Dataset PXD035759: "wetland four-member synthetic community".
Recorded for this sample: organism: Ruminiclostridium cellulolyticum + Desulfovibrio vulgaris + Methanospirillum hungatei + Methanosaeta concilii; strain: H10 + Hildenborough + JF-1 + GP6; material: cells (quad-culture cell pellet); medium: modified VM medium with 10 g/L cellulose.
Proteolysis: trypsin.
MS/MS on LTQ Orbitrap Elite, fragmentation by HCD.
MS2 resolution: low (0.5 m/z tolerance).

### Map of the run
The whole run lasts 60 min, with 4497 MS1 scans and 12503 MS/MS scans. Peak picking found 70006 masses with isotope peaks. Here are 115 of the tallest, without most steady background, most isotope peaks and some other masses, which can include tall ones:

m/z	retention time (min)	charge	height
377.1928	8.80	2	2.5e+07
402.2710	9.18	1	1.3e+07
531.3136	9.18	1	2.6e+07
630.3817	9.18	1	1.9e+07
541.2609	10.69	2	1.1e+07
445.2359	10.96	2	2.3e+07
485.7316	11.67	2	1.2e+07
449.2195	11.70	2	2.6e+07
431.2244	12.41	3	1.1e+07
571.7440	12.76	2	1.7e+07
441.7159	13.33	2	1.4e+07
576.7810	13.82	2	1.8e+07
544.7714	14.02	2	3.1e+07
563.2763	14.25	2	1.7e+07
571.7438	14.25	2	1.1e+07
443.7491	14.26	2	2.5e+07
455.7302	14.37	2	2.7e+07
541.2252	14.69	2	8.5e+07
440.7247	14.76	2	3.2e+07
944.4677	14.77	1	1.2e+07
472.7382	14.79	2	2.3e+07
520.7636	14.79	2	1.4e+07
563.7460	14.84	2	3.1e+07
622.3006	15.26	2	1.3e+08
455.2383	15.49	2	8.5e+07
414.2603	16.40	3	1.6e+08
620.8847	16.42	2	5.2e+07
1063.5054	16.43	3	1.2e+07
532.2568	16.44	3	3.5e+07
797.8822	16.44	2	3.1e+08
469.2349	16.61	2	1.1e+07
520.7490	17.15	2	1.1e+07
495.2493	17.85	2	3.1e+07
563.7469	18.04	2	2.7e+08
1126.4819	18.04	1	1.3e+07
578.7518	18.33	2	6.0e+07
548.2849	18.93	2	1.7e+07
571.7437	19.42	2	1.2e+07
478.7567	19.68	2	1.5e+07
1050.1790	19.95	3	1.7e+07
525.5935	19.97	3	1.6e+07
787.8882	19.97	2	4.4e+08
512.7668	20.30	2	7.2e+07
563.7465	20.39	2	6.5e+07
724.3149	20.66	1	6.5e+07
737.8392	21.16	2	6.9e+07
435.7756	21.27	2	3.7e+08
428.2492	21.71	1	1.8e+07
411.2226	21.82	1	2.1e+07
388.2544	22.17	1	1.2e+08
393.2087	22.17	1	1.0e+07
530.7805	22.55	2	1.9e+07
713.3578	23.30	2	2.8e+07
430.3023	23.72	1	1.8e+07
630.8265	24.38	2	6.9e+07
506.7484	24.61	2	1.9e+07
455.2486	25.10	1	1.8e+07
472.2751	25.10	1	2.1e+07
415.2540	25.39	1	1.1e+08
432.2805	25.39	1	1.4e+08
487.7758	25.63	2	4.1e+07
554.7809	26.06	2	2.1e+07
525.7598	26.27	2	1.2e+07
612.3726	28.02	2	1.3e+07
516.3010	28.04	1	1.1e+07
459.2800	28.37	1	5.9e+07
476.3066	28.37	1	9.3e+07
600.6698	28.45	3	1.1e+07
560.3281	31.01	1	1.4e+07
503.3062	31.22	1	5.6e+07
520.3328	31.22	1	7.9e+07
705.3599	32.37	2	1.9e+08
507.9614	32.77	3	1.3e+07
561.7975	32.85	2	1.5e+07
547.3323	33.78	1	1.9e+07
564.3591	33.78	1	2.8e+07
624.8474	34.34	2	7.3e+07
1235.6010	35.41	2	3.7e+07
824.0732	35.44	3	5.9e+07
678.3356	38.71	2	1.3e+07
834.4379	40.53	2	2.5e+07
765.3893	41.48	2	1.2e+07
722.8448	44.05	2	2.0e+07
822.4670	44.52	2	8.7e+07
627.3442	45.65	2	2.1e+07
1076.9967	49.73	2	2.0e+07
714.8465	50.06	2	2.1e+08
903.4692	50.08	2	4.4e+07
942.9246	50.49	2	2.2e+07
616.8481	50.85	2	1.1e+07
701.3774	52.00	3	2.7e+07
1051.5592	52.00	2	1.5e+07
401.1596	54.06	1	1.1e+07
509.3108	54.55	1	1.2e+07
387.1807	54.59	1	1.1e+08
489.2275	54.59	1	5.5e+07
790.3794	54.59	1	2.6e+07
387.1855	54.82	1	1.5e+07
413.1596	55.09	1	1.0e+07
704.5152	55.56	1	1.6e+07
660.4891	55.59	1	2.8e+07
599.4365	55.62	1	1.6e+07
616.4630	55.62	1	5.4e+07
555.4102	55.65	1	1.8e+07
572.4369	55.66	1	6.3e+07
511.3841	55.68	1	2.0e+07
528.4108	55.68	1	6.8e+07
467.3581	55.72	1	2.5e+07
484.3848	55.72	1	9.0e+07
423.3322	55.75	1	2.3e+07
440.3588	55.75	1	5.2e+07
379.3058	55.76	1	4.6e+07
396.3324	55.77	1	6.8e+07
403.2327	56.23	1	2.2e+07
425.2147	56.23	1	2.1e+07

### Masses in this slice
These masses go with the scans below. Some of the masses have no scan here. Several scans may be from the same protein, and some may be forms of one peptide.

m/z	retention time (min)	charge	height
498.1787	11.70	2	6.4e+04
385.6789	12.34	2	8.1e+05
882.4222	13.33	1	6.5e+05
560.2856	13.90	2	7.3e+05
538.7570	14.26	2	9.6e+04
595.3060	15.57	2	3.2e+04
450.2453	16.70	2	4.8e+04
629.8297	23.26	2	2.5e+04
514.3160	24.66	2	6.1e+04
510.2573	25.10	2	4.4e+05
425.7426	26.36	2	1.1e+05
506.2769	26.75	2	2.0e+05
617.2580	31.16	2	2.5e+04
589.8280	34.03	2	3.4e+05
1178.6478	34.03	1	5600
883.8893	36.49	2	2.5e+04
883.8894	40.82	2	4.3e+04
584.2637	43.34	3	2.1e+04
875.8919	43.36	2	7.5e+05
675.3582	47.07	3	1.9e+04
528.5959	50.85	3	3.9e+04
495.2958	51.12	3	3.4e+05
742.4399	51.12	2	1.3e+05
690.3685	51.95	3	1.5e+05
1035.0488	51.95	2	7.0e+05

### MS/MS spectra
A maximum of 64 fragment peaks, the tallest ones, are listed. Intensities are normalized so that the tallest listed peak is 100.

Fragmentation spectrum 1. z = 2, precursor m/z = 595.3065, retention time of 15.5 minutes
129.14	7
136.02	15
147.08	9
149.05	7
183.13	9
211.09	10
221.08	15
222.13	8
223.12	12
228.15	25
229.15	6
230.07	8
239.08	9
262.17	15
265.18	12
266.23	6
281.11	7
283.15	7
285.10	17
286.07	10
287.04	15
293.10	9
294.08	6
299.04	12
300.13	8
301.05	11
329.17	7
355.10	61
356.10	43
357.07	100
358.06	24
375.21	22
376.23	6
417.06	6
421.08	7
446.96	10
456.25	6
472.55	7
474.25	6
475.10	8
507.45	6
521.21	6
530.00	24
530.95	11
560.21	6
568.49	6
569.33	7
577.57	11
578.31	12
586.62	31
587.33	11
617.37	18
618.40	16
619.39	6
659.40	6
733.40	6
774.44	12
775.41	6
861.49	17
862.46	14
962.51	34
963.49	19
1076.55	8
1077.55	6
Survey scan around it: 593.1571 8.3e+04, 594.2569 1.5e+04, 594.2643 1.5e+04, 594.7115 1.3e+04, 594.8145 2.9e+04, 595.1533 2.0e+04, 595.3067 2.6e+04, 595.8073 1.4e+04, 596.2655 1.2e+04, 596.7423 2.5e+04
Matches:
#1 LNTSDNAVIDK, probability 99%
From: ABC transporter related (Ccel_1191, B8I0H3)
Fragment ions:
* 962.51 = y9
* 586.62 = precursor-H2O^2
* 228.15 = b2
* 375.21 = y3
* 963.49 = y9 isotope
* 861.49 = y8
* 262.17 = y2
* 774.44 = y7
* 211.09 = b2-NH3
* 147.08 = y1
* 1076.55 = y10
* 329.17 = b3
* 129.14 = y1-H2O
* 376.23 = y3 isotope
* 474.25 = y4
* 775.41 = y7 isotope
* 456.25 = y4-H2O
* 1077.55 = y10 isotope
* 659.40 = y6

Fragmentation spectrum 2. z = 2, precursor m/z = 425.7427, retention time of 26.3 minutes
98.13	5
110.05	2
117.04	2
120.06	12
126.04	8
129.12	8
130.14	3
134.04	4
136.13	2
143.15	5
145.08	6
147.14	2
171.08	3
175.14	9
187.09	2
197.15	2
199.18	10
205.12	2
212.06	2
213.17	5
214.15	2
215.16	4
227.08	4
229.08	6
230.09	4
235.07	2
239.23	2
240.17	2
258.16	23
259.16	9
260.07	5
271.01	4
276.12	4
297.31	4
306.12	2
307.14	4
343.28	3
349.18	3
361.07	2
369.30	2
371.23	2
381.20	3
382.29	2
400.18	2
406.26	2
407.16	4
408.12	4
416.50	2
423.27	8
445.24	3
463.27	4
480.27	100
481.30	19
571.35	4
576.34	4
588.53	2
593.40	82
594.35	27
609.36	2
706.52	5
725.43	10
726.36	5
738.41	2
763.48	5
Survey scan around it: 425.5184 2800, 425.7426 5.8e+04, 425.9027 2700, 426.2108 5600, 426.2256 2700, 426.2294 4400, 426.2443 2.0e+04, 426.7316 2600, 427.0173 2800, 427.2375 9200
Matches:
#1 SGIIGFTR, probability 99%
From: Short-chain dehydrogenase/reductase SDR (Ccel_0911, B8I8P9)
Fragment ions:
* 480.27 = y4
* 593.40 = y5
* 594.35 = y5 isotope
* 258.16 = b3
* 481.30 = y4 isotope
* 120.06 = immonium F
* 175.14 = y1
* 423.27 = y3
* 145.08 = b2
* 706.52 = y6
* 763.48 = y7
* 576.34 = y5-NH3
* 276.12 = y2
* 463.27 = y4-NH3
* 343.28 = a4
* 117.04 = a2
* 371.23 = b4
* 240.17 = b3-H2O
* 406.26 = y3-NH3

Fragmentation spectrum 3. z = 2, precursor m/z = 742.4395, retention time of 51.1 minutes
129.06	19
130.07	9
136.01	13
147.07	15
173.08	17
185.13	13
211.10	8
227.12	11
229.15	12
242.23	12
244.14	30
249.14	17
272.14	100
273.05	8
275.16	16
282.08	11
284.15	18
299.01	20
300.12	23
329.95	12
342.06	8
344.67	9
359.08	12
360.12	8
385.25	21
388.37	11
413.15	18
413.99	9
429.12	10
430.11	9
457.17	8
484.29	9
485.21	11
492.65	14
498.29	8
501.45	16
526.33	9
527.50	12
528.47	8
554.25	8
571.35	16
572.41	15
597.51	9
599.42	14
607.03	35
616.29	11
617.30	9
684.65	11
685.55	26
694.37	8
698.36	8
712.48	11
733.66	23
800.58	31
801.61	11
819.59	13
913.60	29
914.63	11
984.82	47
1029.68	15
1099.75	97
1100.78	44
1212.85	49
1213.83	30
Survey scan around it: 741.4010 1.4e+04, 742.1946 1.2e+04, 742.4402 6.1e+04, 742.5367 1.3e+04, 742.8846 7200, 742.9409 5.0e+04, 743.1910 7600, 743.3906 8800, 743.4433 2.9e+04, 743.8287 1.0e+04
Matches:
#1 DGVIDAIDLALLKK, probability 99%
From: Probable pectate lyase C (Ccel_1656, B8I2L4)
Fragment ions:
* 272.14 = b3
* 1099.75 = y10
* 1212.85 = y11
* 984.82 = y9
* 1100.78 = y10 isotope
* 607.03 = y11^2
* 800.58 = y7
* 1213.83 = y11 isotope
* 244.14 = a3
* 913.60 = y8
* 685.55 = y6
* 733.66 = precursor-H2O^2
* 385.25 = b4
* 173.08 = b2
* 275.16 = y2
* 571.35 = b6
* 501.45 = y4
* 572.41 = y5
* 147.07 = y1
* 914.63 = y8 isotope
* 388.37 = y3
* 801.61 = y7 isotope
* 457.17 = y8^2
* 554.25 = b6-NH3

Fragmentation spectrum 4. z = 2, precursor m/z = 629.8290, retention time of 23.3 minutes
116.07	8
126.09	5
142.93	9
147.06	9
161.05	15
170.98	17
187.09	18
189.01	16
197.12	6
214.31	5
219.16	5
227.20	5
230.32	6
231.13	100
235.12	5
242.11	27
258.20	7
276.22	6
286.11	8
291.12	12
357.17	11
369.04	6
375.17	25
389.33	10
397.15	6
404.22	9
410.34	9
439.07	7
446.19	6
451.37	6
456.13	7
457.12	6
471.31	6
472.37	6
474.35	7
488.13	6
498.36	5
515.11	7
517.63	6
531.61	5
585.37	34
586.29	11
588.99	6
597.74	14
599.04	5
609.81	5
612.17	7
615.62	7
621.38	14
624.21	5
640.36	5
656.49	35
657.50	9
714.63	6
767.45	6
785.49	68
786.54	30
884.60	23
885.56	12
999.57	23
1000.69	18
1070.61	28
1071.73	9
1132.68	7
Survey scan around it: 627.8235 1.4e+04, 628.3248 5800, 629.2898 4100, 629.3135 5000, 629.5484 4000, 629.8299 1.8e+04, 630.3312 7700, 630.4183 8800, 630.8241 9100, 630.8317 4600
Matches:
#1 STADVEAPVLEK, probability 99%
From: Probable pectate lyase C (Ccel_1656, B8I2L4)
Fragment ions:
* 785.49 = y7
* 656.49 = y6
* 585.37 = y5
* 786.54 = y7 isotope
* 1070.61 = y10
* 242.11 = b3-H2O
* 375.17 = b4
* 884.60 = y8
* 999.57 = y9
* 1000.69 = y9 isotope
* 170.98 = b2-H2O
* 189.01 = b2
* 161.05 = a2
* 885.56 = y8 isotope
* 586.29 = y5 isotope
* 357.17 = b4-H2O
* 389.33 = y3
* 1071.73 = y10 isotope
* 657.50 = y6 isotope
* 147.06 = y1
* 474.35 = b5
* 258.20 = y2-H2O
* 767.45 = y7-H2O
* 276.22 = y2
* 446.19 = a5
* 471.31 = y4-NH3

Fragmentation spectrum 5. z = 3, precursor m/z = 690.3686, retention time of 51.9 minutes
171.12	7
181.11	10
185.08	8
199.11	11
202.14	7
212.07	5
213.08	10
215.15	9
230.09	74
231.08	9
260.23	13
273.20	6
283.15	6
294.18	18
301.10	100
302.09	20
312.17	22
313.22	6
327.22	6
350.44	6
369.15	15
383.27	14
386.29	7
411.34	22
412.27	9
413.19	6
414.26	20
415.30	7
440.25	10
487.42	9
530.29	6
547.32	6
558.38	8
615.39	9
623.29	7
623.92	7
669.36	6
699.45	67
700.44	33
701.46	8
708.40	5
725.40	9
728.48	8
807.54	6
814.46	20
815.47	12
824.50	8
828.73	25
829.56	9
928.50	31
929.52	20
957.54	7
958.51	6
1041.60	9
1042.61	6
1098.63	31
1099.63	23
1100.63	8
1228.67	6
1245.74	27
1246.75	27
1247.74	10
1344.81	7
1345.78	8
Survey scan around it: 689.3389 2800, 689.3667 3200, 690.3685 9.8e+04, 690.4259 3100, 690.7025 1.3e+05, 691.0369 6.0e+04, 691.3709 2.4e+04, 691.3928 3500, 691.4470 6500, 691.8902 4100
Matches:
#1 DNAIPTLVFGLNDPDNIIK, probability 99%
From: Uridylate kinase (pyrH, B8I6D4)
Fragment ions:
* 301.10 = b3
* 230.09 = b2
* 699.45 = y6
* 700.44 = y6 isotope
* 928.50 = y8
* 1098.63 = y10
* 1245.74 = y11
* 828.73 = y15^2
* 1099.63 = y10 isotope
* 929.52 = y8 isotope
* 414.26 = b4
* 814.46 = y7
* 260.23 = y2
* 815.47 = y7 isotope
* 213.08 = b2-NH3
* 487.42 = y4
* 725.40 = b7
* 1041.60 = y9
* 824.50 = b8
* 386.29 = a4
* 415.30 = b4 isotope
* 623.29 = y11^2
* 202.14 = a2
* 1344.81 = y12
* 283.15 = b3-H2O
* 1042.61 = y9 isotope
* 273.20 = a3
* 350.44 = y6^2
* 807.54 = b8-NH3
* 1228.67 = y11-NH3
* 708.40 = b7-NH3
* 212.07 = b2-H2O

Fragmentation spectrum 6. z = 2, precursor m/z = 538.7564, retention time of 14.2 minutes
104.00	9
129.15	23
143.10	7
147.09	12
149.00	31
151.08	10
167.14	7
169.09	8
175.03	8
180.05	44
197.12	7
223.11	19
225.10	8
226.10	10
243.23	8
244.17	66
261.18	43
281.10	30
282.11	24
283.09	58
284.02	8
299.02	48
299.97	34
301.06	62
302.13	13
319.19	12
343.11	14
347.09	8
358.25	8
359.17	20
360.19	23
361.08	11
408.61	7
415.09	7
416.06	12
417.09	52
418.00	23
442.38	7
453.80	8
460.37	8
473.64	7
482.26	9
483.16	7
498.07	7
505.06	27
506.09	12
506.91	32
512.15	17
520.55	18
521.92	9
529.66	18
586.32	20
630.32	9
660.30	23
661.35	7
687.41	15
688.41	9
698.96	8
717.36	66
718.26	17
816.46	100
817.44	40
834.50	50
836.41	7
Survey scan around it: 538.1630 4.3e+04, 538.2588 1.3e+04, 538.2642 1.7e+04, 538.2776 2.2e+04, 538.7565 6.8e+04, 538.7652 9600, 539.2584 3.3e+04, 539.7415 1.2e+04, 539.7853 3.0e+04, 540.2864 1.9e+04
Matches:
#1 IM(ox)VGPEDSGR, probability 99%
From: Acetyl-CoA decarbonylase/synthase complex subunit gamma (cdhE, F4C0K3, Methanothrix soehngenii)
Fragment ions:
* 816.46 = y8
* 717.36 = y7
* 417.09 = b4
* 261.18 = b2
* 817.44 = y8 isotope
* 660.30 = y6
* 360.19 = b3
* 359.17 = y7^2
* 529.66 = precursor-H2O^2
* 718.26 = y7 isotope
* 319.19 = y3
* 482.26 = y9^2
* 175.03 = y1
* 243.23 = b2-H2O
* 661.35 = y6 isotope

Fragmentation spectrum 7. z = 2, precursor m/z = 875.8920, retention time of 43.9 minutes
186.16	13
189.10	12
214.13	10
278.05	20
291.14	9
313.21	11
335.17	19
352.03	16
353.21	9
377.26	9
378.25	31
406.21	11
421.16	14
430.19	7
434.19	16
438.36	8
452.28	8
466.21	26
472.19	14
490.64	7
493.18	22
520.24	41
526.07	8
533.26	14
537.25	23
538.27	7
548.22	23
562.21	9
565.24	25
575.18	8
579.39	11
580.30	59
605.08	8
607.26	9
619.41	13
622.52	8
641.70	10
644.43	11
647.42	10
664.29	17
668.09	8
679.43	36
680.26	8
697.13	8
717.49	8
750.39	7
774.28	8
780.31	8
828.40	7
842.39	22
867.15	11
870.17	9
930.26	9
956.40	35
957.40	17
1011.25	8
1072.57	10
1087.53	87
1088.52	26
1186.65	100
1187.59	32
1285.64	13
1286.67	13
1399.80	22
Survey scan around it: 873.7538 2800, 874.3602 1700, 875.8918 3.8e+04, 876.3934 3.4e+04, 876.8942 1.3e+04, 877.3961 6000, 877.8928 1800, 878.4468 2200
Matches:
#1 MGYNVVMNYVSDSSGK, probability 99%
From: Short-chain dehydrogenase/reductase SDR (Ccel_0911, B8I8P9)
Fragment ions:
* 1186.65 = y11
* 1087.53 = y10
* 580.30 = y6
* 679.43 = y7
* 956.40 = y9
* 1187.59 = y11 isotope
* 378.25 = y4
* 466.21 = b4
* 1088.52 = y10 isotope
* 565.24 = b5
* 548.22 = b5-NH3
* 537.25 = a5
* 842.39 = y8
* 1399.80 = y13
* 493.18 = y5
* 664.29 = b6
* 957.40 = y9 isotope
* 352.03 = b3
* 186.16 = y2-H2O
* 1285.64 = y12
* 1286.67 = y12 isotope
* 189.10 = b2
* 867.15 = precursor-H2O^2
* 1072.57 = b9
* 647.42 = b6-NH3
* 291.14 = y3
* 562.21 = y6-H2O
* 438.36 = a4
* 680.26 = y7 isotope

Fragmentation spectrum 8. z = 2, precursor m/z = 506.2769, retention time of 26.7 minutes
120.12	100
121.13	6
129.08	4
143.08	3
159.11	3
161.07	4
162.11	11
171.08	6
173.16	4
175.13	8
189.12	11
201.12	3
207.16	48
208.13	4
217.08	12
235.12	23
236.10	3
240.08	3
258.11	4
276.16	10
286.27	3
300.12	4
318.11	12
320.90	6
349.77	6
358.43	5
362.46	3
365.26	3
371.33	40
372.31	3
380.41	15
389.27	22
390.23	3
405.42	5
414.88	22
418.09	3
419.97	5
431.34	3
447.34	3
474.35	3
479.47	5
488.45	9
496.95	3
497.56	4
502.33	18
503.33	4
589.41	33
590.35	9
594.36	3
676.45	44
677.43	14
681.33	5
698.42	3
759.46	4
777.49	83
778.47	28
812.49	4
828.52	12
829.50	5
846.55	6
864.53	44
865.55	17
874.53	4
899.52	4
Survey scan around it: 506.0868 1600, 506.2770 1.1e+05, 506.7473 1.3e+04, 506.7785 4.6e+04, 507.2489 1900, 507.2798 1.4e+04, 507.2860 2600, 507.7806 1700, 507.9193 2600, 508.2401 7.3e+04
Matches:
#1 FSTSSLITR, probability 99%
From: ABC transporter related (Ccel_1191, B8I0H3)
Fragment ions:
* 777.49 = y7
* 207.16 = a2
* 676.45 = y6
* 864.53 = y8
* 589.41 = y5
* 778.47 = y7 isotope
* 235.12 = b2
* 389.27 = y3
* 502.33 = y4
* 865.55 = y8 isotope
* 380.41 = y7-H2O^2
* 677.43 = y6 isotope
* 217.08 = b2-H2O
* 318.11 = b3-H2O
* 276.16 = y2
* 590.35 = y5 isotope
* 175.13 = y1
* 846.55 = y8-H2O
* 503.33 = y4 isotope
* 258.11 = y2-H2O
* 759.46 = y7-H2O
* 390.23 = y3 isotope

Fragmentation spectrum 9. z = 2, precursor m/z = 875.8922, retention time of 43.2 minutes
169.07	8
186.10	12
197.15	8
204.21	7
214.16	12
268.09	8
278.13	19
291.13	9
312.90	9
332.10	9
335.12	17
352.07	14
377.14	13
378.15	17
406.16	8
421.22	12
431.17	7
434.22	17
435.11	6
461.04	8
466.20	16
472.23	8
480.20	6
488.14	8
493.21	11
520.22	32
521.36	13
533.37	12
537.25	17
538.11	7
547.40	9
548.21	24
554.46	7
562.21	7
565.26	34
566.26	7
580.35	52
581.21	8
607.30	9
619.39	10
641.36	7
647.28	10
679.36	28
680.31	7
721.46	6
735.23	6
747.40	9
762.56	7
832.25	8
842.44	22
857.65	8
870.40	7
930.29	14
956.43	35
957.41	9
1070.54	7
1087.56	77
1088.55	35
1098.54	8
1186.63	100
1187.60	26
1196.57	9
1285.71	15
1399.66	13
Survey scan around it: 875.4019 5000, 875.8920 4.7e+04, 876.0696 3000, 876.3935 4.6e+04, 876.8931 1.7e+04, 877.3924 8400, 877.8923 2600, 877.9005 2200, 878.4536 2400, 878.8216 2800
The same precursor as scan 7. Recurring here: that scan's y6, y7, y8, y9, y10, y11, y12 and y13.
Matches:
#1 MGYNVVMNYVSDSSGK, probability 99%
From: Short-chain dehydrogenase/reductase SDR (Ccel_0911, B8I8P9)
Fragment ions:
* 1186.63 = y11
* 1087.56 = y10
* 580.35 = y6
* 956.43 = y9
* 1088.55 = y10 isotope
* 565.26 = b5
* 679.36 = y7
* 1187.60 = y11 isotope
* 548.21 = b5-NH3
* 842.44 = y8
* 335.12 = b3-NH3
* 378.15 = y4
* 537.25 = a5
* 466.20 = b4
* 1285.71 = y12
* 352.07 = b3
* 1399.66 = y13
* 186.10 = y2-H2O
* 493.21 = y5
* 647.28 = b6-NH3
* 957.41 = y9 isotope
* 547.40 = b5-H2O
* 291.13 = y3
* 581.21 = y6 isotope
* 1070.54 = y10-NH3
* 562.21 = y6-H2O
* 680.31 = y7 isotope
* 566.26 = b5 isotope
* 204.21 = y2

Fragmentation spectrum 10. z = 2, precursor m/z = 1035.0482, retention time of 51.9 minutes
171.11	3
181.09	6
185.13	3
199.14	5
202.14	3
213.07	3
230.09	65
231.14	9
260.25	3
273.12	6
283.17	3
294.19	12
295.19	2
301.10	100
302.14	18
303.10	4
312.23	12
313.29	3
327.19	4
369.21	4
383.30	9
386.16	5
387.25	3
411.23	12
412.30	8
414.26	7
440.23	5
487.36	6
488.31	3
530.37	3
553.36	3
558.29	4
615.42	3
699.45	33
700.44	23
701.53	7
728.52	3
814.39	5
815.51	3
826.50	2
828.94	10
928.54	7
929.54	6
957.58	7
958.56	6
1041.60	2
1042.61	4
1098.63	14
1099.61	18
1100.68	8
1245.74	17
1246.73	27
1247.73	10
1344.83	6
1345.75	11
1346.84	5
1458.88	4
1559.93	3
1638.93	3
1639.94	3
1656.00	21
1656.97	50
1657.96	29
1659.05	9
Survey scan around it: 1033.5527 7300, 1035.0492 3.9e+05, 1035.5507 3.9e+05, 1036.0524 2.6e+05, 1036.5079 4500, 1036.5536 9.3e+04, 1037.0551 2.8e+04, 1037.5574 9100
The same neutral mass as scan 5, in a different charge state and at about the same time. Shared peaks include scan 5's y6, y7, y8, y9, y10, y11, y12 and y15^2.
Matches:
#1 DNAIPTLVFGLNDPDNIIK, probability 99%
From: Uridylate kinase (pyrH, B8I6D4)
Fragment ions:
* 301.10 = b3
* 230.09 = b2
* 699.45 = y6
* 1656.00 = y15
* 1245.74 = y11
* 1098.63 = y10
* 828.94 = y15^2
* 928.54 = y8
* 414.26 = b4
* 487.36 = y4
* 1344.83 = y12
* 273.12 = a3
* 814.39 = y7
* 386.16 = a4
* 1638.93 = y15-NH3
* 1639.94 = y15-NH3 isotope
* 260.25 = y2
* 213.07 = b2-NH3
* 815.51 = y7 isotope
* 488.31 = y4 isotope
* 283.17 = b3-H2O
* 202.14 = a2
* 1041.60 = y9

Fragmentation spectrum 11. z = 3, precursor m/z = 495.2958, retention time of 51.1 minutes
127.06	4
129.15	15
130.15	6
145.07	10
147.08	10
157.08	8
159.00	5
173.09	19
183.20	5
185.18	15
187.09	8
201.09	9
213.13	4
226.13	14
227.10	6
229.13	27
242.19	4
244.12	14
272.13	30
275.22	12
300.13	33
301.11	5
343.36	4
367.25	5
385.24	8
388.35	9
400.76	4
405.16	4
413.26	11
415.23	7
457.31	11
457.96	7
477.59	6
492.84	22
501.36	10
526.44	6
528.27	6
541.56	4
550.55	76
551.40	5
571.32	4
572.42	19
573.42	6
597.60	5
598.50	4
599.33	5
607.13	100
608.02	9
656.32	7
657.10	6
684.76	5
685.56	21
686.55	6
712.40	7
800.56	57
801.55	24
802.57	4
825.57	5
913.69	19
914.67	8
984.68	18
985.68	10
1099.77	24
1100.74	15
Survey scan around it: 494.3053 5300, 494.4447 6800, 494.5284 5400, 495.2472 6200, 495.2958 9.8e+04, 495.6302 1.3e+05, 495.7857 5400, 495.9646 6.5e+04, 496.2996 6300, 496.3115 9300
The same neutral mass as scan 3, at another charge and at about the same time. Recurring here: scan 3's y4, y5, y6, y7, y8, y9, y10 and y11^2.
Matches:
#1 DGVIDAIDLALLKK, probability 99%
From: Probable pectate lyase C (Ccel_1656, B8I2L4)
Fragment ions:
* 607.13 = y11^2
* 550.55 = y10^2
* 800.56 = y7
* 272.13 = b3
* 801.55 = y7 isotope
* 1099.77 = y10
* 685.56 = y6
* 173.09 = b2
* 572.42 = y5
* 913.69 = y8
* 984.68 = y9
* 129.15 = y1-H2O
* 1100.74 = y10 isotope
* 244.12 = a3
* 275.22 = y2
* 145.07 = a2
* 985.68 = y9 isotope
* 501.36 = y4
* 147.08 = y1
* 388.35 = y3
* 914.67 = y8 isotope
* 385.24 = b4
* 686.55 = y6 isotope
* 573.42 = y5 isotope
* 571.32 = b6

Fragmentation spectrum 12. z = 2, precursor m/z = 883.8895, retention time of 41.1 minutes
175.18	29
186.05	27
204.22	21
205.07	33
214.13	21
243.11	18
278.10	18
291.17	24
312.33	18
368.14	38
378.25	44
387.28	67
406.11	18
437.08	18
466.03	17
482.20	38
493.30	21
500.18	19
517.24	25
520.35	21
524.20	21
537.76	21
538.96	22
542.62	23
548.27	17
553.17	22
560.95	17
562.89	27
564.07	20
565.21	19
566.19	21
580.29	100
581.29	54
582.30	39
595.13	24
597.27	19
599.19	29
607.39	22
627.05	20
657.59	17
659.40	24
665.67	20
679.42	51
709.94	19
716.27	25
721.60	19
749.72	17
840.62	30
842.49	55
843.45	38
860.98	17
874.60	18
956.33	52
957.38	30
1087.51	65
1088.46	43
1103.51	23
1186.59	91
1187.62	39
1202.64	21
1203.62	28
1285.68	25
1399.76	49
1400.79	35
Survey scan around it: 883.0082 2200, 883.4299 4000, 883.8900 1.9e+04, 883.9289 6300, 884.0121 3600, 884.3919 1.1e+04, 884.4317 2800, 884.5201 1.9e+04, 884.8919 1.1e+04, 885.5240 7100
Against scan 9, the neutral mass is about 15.99 Da heavier. Recurring here: scan 9's y6, y7, y8, y9, y10, y11, y12 and y13. Moved by the same mass: scan 9's b3 to 368.14, b4 to 482.20.
Matches:
#1 M(ox)GYNVVMNYVSDSSGK, probability 99%
From: Short-chain dehydrogenase/reductase SDR (Ccel_0911, B8I8P9)
Fragment ions:
* 580.29 = y6
* 1186.59 = y11
* 1087.51 = y10
* 842.49 = y8
* 956.33 = y9
* 679.42 = y7
* 1399.76 = y13
* 378.25 = y4
* 843.45 = y8 isotope
* 368.14 = b3
* 482.20 = b4
* 1400.79 = y13 isotope
* 205.07 = b2
* 957.38 = y9 isotope
* 1285.68 = y12
* 291.17 = y3
* 204.22 = y2
* 493.30 = y5

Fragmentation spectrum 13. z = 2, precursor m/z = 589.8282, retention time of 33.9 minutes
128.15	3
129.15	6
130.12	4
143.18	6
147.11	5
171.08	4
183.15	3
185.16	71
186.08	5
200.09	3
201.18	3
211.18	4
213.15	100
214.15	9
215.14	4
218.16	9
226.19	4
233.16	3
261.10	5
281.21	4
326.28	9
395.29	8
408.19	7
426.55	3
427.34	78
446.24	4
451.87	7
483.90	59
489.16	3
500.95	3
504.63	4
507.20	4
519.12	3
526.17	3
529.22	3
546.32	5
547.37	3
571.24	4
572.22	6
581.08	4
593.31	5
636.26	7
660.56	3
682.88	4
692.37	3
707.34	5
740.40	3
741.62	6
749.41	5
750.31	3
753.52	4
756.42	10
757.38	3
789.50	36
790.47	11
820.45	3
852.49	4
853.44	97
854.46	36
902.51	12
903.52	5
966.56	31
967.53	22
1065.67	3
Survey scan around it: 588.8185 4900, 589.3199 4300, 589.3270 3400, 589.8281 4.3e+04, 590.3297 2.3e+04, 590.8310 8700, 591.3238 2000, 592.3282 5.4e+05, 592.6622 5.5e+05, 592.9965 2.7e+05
Matches:
#1 LVLPYM(ox)VEAK, probability 99%
From: Short-chain dehydrogenase/reductase SDR (Ccel_0911, B8I8P9)
Fragment ions:
* 213.15 = b2
* 853.44 = y7
* 427.34 = y7^2
* 185.16 = a2
* 483.90 = y8^2
* 854.46 = y7 isotope
* 966.56 = y8
* 967.53 = y8 isotope
* 756.42 = y6
* 218.16 = y2
* 326.28 = b3
* 395.29 = a4
* 129.15 = y1-H2O
* 147.11 = y1
* 593.31 = y5
* 446.24 = y4
* 757.38 = y6 isotope
* 1065.67 = y9
* 200.09 = y2-H2O

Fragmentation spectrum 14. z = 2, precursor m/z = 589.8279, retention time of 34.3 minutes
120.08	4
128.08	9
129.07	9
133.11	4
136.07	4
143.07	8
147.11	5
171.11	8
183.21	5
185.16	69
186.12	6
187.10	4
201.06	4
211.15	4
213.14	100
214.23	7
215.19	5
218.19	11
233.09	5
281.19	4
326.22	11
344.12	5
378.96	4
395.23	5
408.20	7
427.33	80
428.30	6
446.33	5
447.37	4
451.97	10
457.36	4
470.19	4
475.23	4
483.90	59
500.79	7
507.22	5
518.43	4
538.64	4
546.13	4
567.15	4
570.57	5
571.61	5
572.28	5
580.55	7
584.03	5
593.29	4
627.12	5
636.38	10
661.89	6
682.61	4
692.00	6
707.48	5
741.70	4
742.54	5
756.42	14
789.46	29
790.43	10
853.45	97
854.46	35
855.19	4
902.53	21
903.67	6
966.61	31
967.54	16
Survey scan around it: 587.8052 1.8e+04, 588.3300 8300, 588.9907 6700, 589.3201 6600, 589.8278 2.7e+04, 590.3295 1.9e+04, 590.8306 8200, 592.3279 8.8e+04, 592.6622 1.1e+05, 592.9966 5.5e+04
Same precursor as scan 13 and at about the same time. The peaks in common include that scan's y2, y4, y5, y6, y7, y7^2, y8 and y8^2.
Matches:
#1 LVLPYM(ox)VEAK, probability 99%
From: Short-chain dehydrogenase/reductase SDR (Ccel_0911, B8I8P9)
Fragment ions:
* 213.14 = b2
* 853.45 = y7
* 427.33 = y7^2
* 185.16 = a2
* 483.90 = y8^2
* 854.46 = y7 isotope
* 966.61 = y8
* 967.54 = y8 isotope
* 756.42 = y6
* 326.22 = b3
* 218.19 = y2
* 147.11 = y1
* 446.33 = y4
* 593.29 = y5
* 136.07 = immonium Y
* 201.06 = y2-NH3

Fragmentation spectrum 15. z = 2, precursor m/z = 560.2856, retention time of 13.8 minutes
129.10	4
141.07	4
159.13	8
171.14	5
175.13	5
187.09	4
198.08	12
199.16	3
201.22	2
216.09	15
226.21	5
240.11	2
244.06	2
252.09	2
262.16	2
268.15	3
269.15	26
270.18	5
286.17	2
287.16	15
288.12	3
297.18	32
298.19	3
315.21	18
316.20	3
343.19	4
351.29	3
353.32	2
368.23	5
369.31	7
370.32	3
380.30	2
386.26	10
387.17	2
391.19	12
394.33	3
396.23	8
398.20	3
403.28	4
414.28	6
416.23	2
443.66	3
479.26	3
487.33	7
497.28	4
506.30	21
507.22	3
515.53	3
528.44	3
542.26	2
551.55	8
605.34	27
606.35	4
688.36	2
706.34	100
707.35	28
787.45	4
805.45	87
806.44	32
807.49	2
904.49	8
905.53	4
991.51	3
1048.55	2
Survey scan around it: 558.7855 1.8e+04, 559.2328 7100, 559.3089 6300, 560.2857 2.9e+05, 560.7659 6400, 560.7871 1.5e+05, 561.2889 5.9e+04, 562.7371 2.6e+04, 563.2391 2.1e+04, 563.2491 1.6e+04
Matches:
#1 AGSVVTVDSER, probability 99%
From: Pyruvate kinase (Ccel_2569, B8I6Q5)
Fragment ions:
* 706.34 = y6
* 805.45 = y7
* 806.44 = y7 isotope
* 297.18 = b4-H2O
* 707.35 = y6 isotope
* 605.34 = y5
* 506.30 = y4
* 315.21 = b4
* 287.16 = y2-NH3 or a4
* 216.09 = b3
* 391.19 = y3
* 198.08 = b3-H2O
* 386.26 = a5
* 396.23 = b5-H2O
* 904.49 = y8
* 414.28 = b5
* 175.13 = y1
* 403.28 = y7^2
* 129.10 = b2
* 905.53 = y8 isotope
* 497.28 = b6-H2O
* 787.45 = y7-H2O
* 606.35 = y5 isotope
* 991.51 = y9
* 507.22 = y4 isotope
* 286.17 = y2-H2O
* 1048.55 = y10
* 688.36 = y6-H2O

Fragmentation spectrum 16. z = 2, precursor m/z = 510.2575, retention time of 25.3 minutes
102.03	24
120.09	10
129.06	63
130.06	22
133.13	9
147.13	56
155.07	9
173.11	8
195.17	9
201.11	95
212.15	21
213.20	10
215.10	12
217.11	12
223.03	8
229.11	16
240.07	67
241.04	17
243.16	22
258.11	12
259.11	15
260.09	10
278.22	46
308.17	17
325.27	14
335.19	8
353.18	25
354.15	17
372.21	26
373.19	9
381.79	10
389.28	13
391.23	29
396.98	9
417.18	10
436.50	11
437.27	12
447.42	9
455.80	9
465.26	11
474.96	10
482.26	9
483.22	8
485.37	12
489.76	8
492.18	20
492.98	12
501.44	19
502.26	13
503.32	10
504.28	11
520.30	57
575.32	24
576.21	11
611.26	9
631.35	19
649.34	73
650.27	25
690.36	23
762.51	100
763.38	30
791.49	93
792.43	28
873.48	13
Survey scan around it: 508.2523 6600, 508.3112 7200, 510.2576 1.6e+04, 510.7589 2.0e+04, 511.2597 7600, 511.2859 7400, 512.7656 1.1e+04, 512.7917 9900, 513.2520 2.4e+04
Matches:
#1 EQLEEIMK, probability 99%
From: ABC transporter related (Ccel_1191, B8I0H3)
Fragment ions:
* 762.51 = y6
* 649.34 = y5
* 240.07 = b2-H2O
* 129.06 = y1-H2O
* 520.30 = y4
* 147.13 = y1
* 278.22 = y2
* 763.38 = y6 isotope
* 391.23 = y3
* 353.18 = b3-H2O
* 650.27 = y5 isotope
* 102.03 = a1
* 501.44 = precursor-H2O^2
* 631.35 = y5-H2O
* 325.27 = y5^2
* 873.48 = b7 or y7-NH3
* 258.11 = b2
* 381.79 = y6^2
* 611.26 = b5-H2O
* 482.26 = b4-H2O

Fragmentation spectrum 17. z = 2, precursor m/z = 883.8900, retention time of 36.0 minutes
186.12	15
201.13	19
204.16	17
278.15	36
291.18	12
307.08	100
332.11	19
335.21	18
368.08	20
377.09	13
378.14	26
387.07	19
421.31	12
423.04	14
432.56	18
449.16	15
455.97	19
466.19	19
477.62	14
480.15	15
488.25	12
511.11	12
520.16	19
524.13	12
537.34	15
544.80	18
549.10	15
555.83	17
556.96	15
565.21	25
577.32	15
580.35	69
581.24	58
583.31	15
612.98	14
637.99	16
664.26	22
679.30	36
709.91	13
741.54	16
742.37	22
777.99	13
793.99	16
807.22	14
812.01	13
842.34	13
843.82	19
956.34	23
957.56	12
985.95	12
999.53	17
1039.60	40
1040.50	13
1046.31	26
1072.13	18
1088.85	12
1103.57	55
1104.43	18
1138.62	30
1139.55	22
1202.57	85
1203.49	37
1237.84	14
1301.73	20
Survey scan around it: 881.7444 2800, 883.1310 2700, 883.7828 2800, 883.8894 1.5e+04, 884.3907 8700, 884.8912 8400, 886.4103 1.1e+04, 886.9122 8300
Same precursor as scan 12, but 5 min earlier. A modification may sit on another residue here, which would move the fragments between the two sites. The peaks in common include scan 12's y2, y3, y4, y6, y7, y8 and y9.
Matches:
#1 MGYNVVM(ox)NYVSDSSGK, probability 99%
From: Short-chain dehydrogenase/reductase SDR (Ccel_0911, B8I8P9)
Fragment ions:
* 1202.57 = y11
* 580.35 = y6
* 1103.57 = y10
* 1203.49 = y11 isotope
* 679.30 = y7
* 378.14 = y4
* 565.21 = b5
* 956.34 = y9
* 664.26 = b6
* 1301.73 = y12
* 466.19 = b4
* 1104.43 = y10 isotope
* 204.16 = y2
* 537.34 = a5
* 449.16 = b4-NH3
* 186.12 = y2-H2O
* 842.34 = y8
* 291.18 = y3

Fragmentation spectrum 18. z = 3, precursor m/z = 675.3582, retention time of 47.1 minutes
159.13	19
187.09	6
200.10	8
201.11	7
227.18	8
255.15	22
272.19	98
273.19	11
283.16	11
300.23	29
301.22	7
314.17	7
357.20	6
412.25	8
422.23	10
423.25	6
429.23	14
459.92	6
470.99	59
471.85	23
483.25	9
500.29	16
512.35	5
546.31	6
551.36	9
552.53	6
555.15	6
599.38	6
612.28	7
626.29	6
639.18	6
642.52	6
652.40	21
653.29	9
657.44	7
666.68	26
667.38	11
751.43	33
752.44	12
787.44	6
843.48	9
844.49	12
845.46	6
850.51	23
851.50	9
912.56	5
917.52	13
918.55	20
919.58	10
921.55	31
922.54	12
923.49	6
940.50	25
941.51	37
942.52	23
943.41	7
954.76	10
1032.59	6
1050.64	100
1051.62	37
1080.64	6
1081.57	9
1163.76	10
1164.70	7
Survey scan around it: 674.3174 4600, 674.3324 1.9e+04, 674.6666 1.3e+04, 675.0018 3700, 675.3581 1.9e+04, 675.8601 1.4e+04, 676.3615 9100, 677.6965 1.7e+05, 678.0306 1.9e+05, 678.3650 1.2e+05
Matches: unknown

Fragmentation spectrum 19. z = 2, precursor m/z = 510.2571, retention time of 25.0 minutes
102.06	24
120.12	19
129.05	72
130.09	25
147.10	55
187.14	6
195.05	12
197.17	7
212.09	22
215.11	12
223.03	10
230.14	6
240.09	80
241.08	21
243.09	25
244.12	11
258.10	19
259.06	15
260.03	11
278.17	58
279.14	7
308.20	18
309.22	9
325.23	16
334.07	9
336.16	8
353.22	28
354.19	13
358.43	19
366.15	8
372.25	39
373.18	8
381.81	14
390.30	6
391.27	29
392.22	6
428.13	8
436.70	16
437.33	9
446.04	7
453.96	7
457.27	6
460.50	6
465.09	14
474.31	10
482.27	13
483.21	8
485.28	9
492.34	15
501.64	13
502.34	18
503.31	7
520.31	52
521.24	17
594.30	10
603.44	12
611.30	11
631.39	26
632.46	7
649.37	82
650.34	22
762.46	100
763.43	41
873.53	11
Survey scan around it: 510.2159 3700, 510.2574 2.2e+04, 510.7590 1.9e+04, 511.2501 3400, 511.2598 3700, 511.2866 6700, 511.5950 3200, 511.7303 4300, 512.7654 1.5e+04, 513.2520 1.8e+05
Same precursor as scan 16 and at about the same time. Recurring here: scan 16's y1, y2, y3, y4, y5, y5^2, y6 and y6^2.
Matches:
#1 EQLEEIMK, probability 99%
From: ABC transporter related (Ccel_1191, B8I0H3)
Fragment ions:
* 762.46 = y6
* 649.37 = y5
* 240.09 = b2-H2O
* 129.05 = y1-H2O
* 278.17 = y2
* 147.10 = y1
* 520.31 = y4
* 763.43 = y6 isotope
* 391.27 = y3
* 353.22 = b3-H2O
* 102.06 = a1
* 650.34 = y5 isotope
* 258.10 = b2
* 521.24 = y4 isotope
* 325.23 = y5^2
* 381.81 = y6^2
* 482.27 = b4-H2O
* 873.53 = b7 or y7-NH3
* 611.30 = b5-H2O
* 446.04 = y7^2
* 230.14 = a2
* 392.22 = y3 isotope

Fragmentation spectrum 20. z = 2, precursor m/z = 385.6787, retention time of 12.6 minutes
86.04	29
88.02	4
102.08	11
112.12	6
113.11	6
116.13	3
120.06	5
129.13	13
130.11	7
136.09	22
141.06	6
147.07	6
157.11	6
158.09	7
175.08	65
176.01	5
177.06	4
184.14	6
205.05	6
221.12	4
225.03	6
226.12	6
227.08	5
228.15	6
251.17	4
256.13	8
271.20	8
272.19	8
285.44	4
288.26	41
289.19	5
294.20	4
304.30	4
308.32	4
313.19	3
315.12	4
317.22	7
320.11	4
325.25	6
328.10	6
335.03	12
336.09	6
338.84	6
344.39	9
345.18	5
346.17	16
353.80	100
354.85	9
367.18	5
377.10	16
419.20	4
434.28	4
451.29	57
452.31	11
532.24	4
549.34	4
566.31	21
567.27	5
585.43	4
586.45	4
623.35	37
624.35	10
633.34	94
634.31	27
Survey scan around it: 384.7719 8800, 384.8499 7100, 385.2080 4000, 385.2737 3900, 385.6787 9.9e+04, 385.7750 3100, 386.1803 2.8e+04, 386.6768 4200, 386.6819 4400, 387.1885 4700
Matches:
#1 M(ox)GYNAAK, probability 50%
From: HPr kinase/phosphorylase (hprK, B8I4X6), if the peptide is right
Fragment ions:
* 623.35 = y6
* 136.09 = immonium Y
* 566.31 = y5
* 129.13 = y1-H2O
* 271.20 = y3-H2O
* 147.07 = y1
* 205.05 = b2
* 120.06 = a1
* 567.27 = y5 isotope
* 549.34 = y5-NH3

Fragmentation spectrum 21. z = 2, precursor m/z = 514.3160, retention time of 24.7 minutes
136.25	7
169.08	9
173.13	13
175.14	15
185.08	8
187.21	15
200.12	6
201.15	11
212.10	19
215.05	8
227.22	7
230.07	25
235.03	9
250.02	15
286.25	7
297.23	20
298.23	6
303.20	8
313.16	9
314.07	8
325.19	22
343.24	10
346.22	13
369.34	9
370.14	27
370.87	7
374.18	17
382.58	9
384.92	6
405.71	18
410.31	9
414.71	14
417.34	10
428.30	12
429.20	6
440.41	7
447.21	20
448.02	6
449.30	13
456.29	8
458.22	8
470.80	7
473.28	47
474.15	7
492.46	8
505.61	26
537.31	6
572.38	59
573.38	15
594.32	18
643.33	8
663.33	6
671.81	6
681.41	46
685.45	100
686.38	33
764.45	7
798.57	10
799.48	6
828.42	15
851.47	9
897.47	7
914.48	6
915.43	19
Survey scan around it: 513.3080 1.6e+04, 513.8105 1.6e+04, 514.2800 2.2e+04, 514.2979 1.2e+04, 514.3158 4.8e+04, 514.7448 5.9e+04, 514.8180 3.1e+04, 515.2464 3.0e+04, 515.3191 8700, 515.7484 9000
Matches:
#1 GATILVVAQR, probability 99%
From: ABC transporter related (Ccel_1191, B8I0H3)
Fragment ions:
* 685.45 = y6
* 572.38 = y5
* 473.28 = y4
* 686.38 = y6 isotope
* 230.07 = b3
* 325.19 = b4-H2O
* 212.10 = b3-H2O
* 374.18 = y3
* 573.38 = y5 isotope
* 175.14 = y1
* 428.30 = a5
* 343.24 = b4
* 798.57 = y7
* 303.20 = y2
* 286.25 = y2-NH3
* 474.15 = y4 isotope
* 799.48 = y7 isotope
* 537.31 = b6-H2O

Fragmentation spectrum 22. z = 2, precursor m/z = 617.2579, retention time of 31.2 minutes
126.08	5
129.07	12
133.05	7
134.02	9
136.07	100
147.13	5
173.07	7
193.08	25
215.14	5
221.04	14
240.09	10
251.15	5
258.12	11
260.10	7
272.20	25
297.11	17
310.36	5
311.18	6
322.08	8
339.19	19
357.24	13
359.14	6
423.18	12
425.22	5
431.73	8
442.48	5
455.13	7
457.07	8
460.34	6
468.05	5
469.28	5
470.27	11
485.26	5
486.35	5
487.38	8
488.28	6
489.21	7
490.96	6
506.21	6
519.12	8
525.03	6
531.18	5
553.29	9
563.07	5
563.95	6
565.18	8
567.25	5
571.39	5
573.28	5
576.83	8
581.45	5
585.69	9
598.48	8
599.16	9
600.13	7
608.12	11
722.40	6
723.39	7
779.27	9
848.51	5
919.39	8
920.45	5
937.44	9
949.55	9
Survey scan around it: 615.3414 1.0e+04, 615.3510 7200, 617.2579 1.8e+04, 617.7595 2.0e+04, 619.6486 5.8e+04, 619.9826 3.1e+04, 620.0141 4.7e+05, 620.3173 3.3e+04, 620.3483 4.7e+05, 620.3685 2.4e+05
Matches:
#1 EQVMQYTGYD, probability 99%
From: Chitinase II (Ccel_2893, B8I887)
Fragment ions:
* 136.07 = immonium Y
* 339.19 = b3-H2O
* 297.11 = y2
* 357.24 = b3
* 258.12 = b2
* 608.12 = precursor-H2O^2
* 470.27 = b4-H2O
* 240.09 = b2-H2O
* 599.16 = b5-NH3
* 779.27 = b6
* 937.44 = b8
* 134.02 = y1
* 919.39 = b8-H2O
* 455.13 = y4

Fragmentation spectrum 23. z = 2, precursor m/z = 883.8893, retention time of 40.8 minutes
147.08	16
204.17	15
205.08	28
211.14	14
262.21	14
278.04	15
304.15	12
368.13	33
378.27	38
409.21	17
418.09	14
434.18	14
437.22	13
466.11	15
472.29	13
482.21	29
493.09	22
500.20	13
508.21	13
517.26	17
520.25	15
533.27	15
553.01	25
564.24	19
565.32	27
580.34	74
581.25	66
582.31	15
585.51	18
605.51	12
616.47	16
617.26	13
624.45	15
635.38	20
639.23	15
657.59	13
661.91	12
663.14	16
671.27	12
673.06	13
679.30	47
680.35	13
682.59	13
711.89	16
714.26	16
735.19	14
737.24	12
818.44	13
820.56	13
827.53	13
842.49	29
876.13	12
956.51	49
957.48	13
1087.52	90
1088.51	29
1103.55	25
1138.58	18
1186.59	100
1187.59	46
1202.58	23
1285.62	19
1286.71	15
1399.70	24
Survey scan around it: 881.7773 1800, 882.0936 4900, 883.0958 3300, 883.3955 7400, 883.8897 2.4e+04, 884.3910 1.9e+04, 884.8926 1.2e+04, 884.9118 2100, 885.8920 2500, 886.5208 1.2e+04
Same precursor as scan 12 and at about the same time. Recurring here: scan 12's y6, y7, y8, y9, y10, y11, y12 and y13.
Matches:
#1 M(ox)GYNVVMNYVSDSSGK, probability 99%
From: Short-chain dehydrogenase/reductase SDR (Ccel_0911, B8I8P9)
Fragment ions:
* 1186.59 = y11
* 1087.52 = y10
* 580.34 = y6
* 956.51 = y9
* 679.30 = y7
* 378.27 = y4
* 368.13 = b3
* 482.21 = b4
* 842.49 = y8
* 205.08 = b2
* 1399.70 = y13
* 564.24 = b5-NH3
* 1285.62 = y12
* 147.08 = y1
* 204.17 = y2
* 1286.71 = y12 isotope
* 957.48 = y9 isotope
* 680.35 = b6

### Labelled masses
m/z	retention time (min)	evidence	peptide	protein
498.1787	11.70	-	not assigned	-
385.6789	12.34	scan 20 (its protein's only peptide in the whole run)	M(ox)GYNAAK (only a guess)	hprK, if the peptide is right (rests on one peptide)
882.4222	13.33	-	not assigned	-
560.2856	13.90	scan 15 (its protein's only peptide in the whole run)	AGSVVTVDSER	Pyruvate kinase (B8I6Q5) (rests on one peptide)
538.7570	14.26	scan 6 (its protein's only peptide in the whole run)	IM(ox)VGPEDSGR	cdhE (rests on one peptide)
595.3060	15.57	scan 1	LNTSDNAVIDK	ABC transporter related (B8I0H3)
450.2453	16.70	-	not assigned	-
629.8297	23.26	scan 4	STADVEAPVLEK	Probable pectate lyase C (B8I2L4)
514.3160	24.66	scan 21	GATILVVAQR	ABC transporter related (B8I0H3)
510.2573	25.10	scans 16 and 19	EQLEEIMK	ABC transporter related (B8I0H3)
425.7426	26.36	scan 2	SGIIGFTR	Short-chain dehydrogenase/reductase SDR (B8I8P9)
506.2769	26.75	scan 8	FSTSSLITR	ABC transporter related (B8I0H3)
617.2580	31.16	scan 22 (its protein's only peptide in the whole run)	EQVMQYTGYD	Chitinase II (B8I887) (rests on one peptide)
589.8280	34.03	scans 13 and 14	LVLPYM(ox)VEAK	Short-chain dehydrogenase/reductase SDR (B8I8P9)
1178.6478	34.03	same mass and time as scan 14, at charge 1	LVLPYM(ox)VEAK	Short-chain dehydrogenase/reductase SDR (B8I8P9)
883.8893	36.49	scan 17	MGYNVVM(ox)NYVSDSSGK	Short-chain dehydrogenase/reductase SDR (B8I8P9)
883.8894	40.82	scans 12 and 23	M(ox)GYNVVMNYVSDSSGK	Short-chain dehydrogenase/reductase SDR (B8I8P9)
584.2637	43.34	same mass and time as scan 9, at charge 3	MGYNVVMNYVSDSSGK	Short-chain dehydrogenase/reductase SDR (B8I8P9)
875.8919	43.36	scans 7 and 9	MGYNVVMNYVSDSSGK	Short-chain dehydrogenase/reductase SDR (B8I8P9)
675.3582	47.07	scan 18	not assigned	-
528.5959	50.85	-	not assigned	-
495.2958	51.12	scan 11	DGVIDAIDLALLKK	Probable pectate lyase C (B8I2L4)
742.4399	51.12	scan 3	DGVIDAIDLALLKK	Probable pectate lyase C (B8I2L4)
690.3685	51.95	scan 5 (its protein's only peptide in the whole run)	DNAIPTLVFGLNDPDNIIK	pyrH (rests on one peptide)
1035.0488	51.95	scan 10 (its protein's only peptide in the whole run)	DNAIPTLVFGLNDPDNIIK	pyrH (rests on one peptide)

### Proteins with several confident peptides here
- Scans 1, 8, 16, 19 and 21: 4 peptides of ABC transporter related (Ccel_1191, B8I0H3). These scans cover residues 112-122, 183-190, 286-294 and 698-707 of its 755 residues.
- Scans 2, 7, 9, 12, 13, 14, 17 and 23: 3 peptides of Short-chain dehydrogenase/reductase SDR (Ccel_0911, B8I8P9). These scans cover residues 25-40, 124-133 and 160-167 of its 246 residues.
- Scans 3, 4 and 11: 2 peptides of Probable pectate lyase C (Ccel_1656, B8I2L4). These scans cover residues 299-310 and 932-945 of its 951 residues.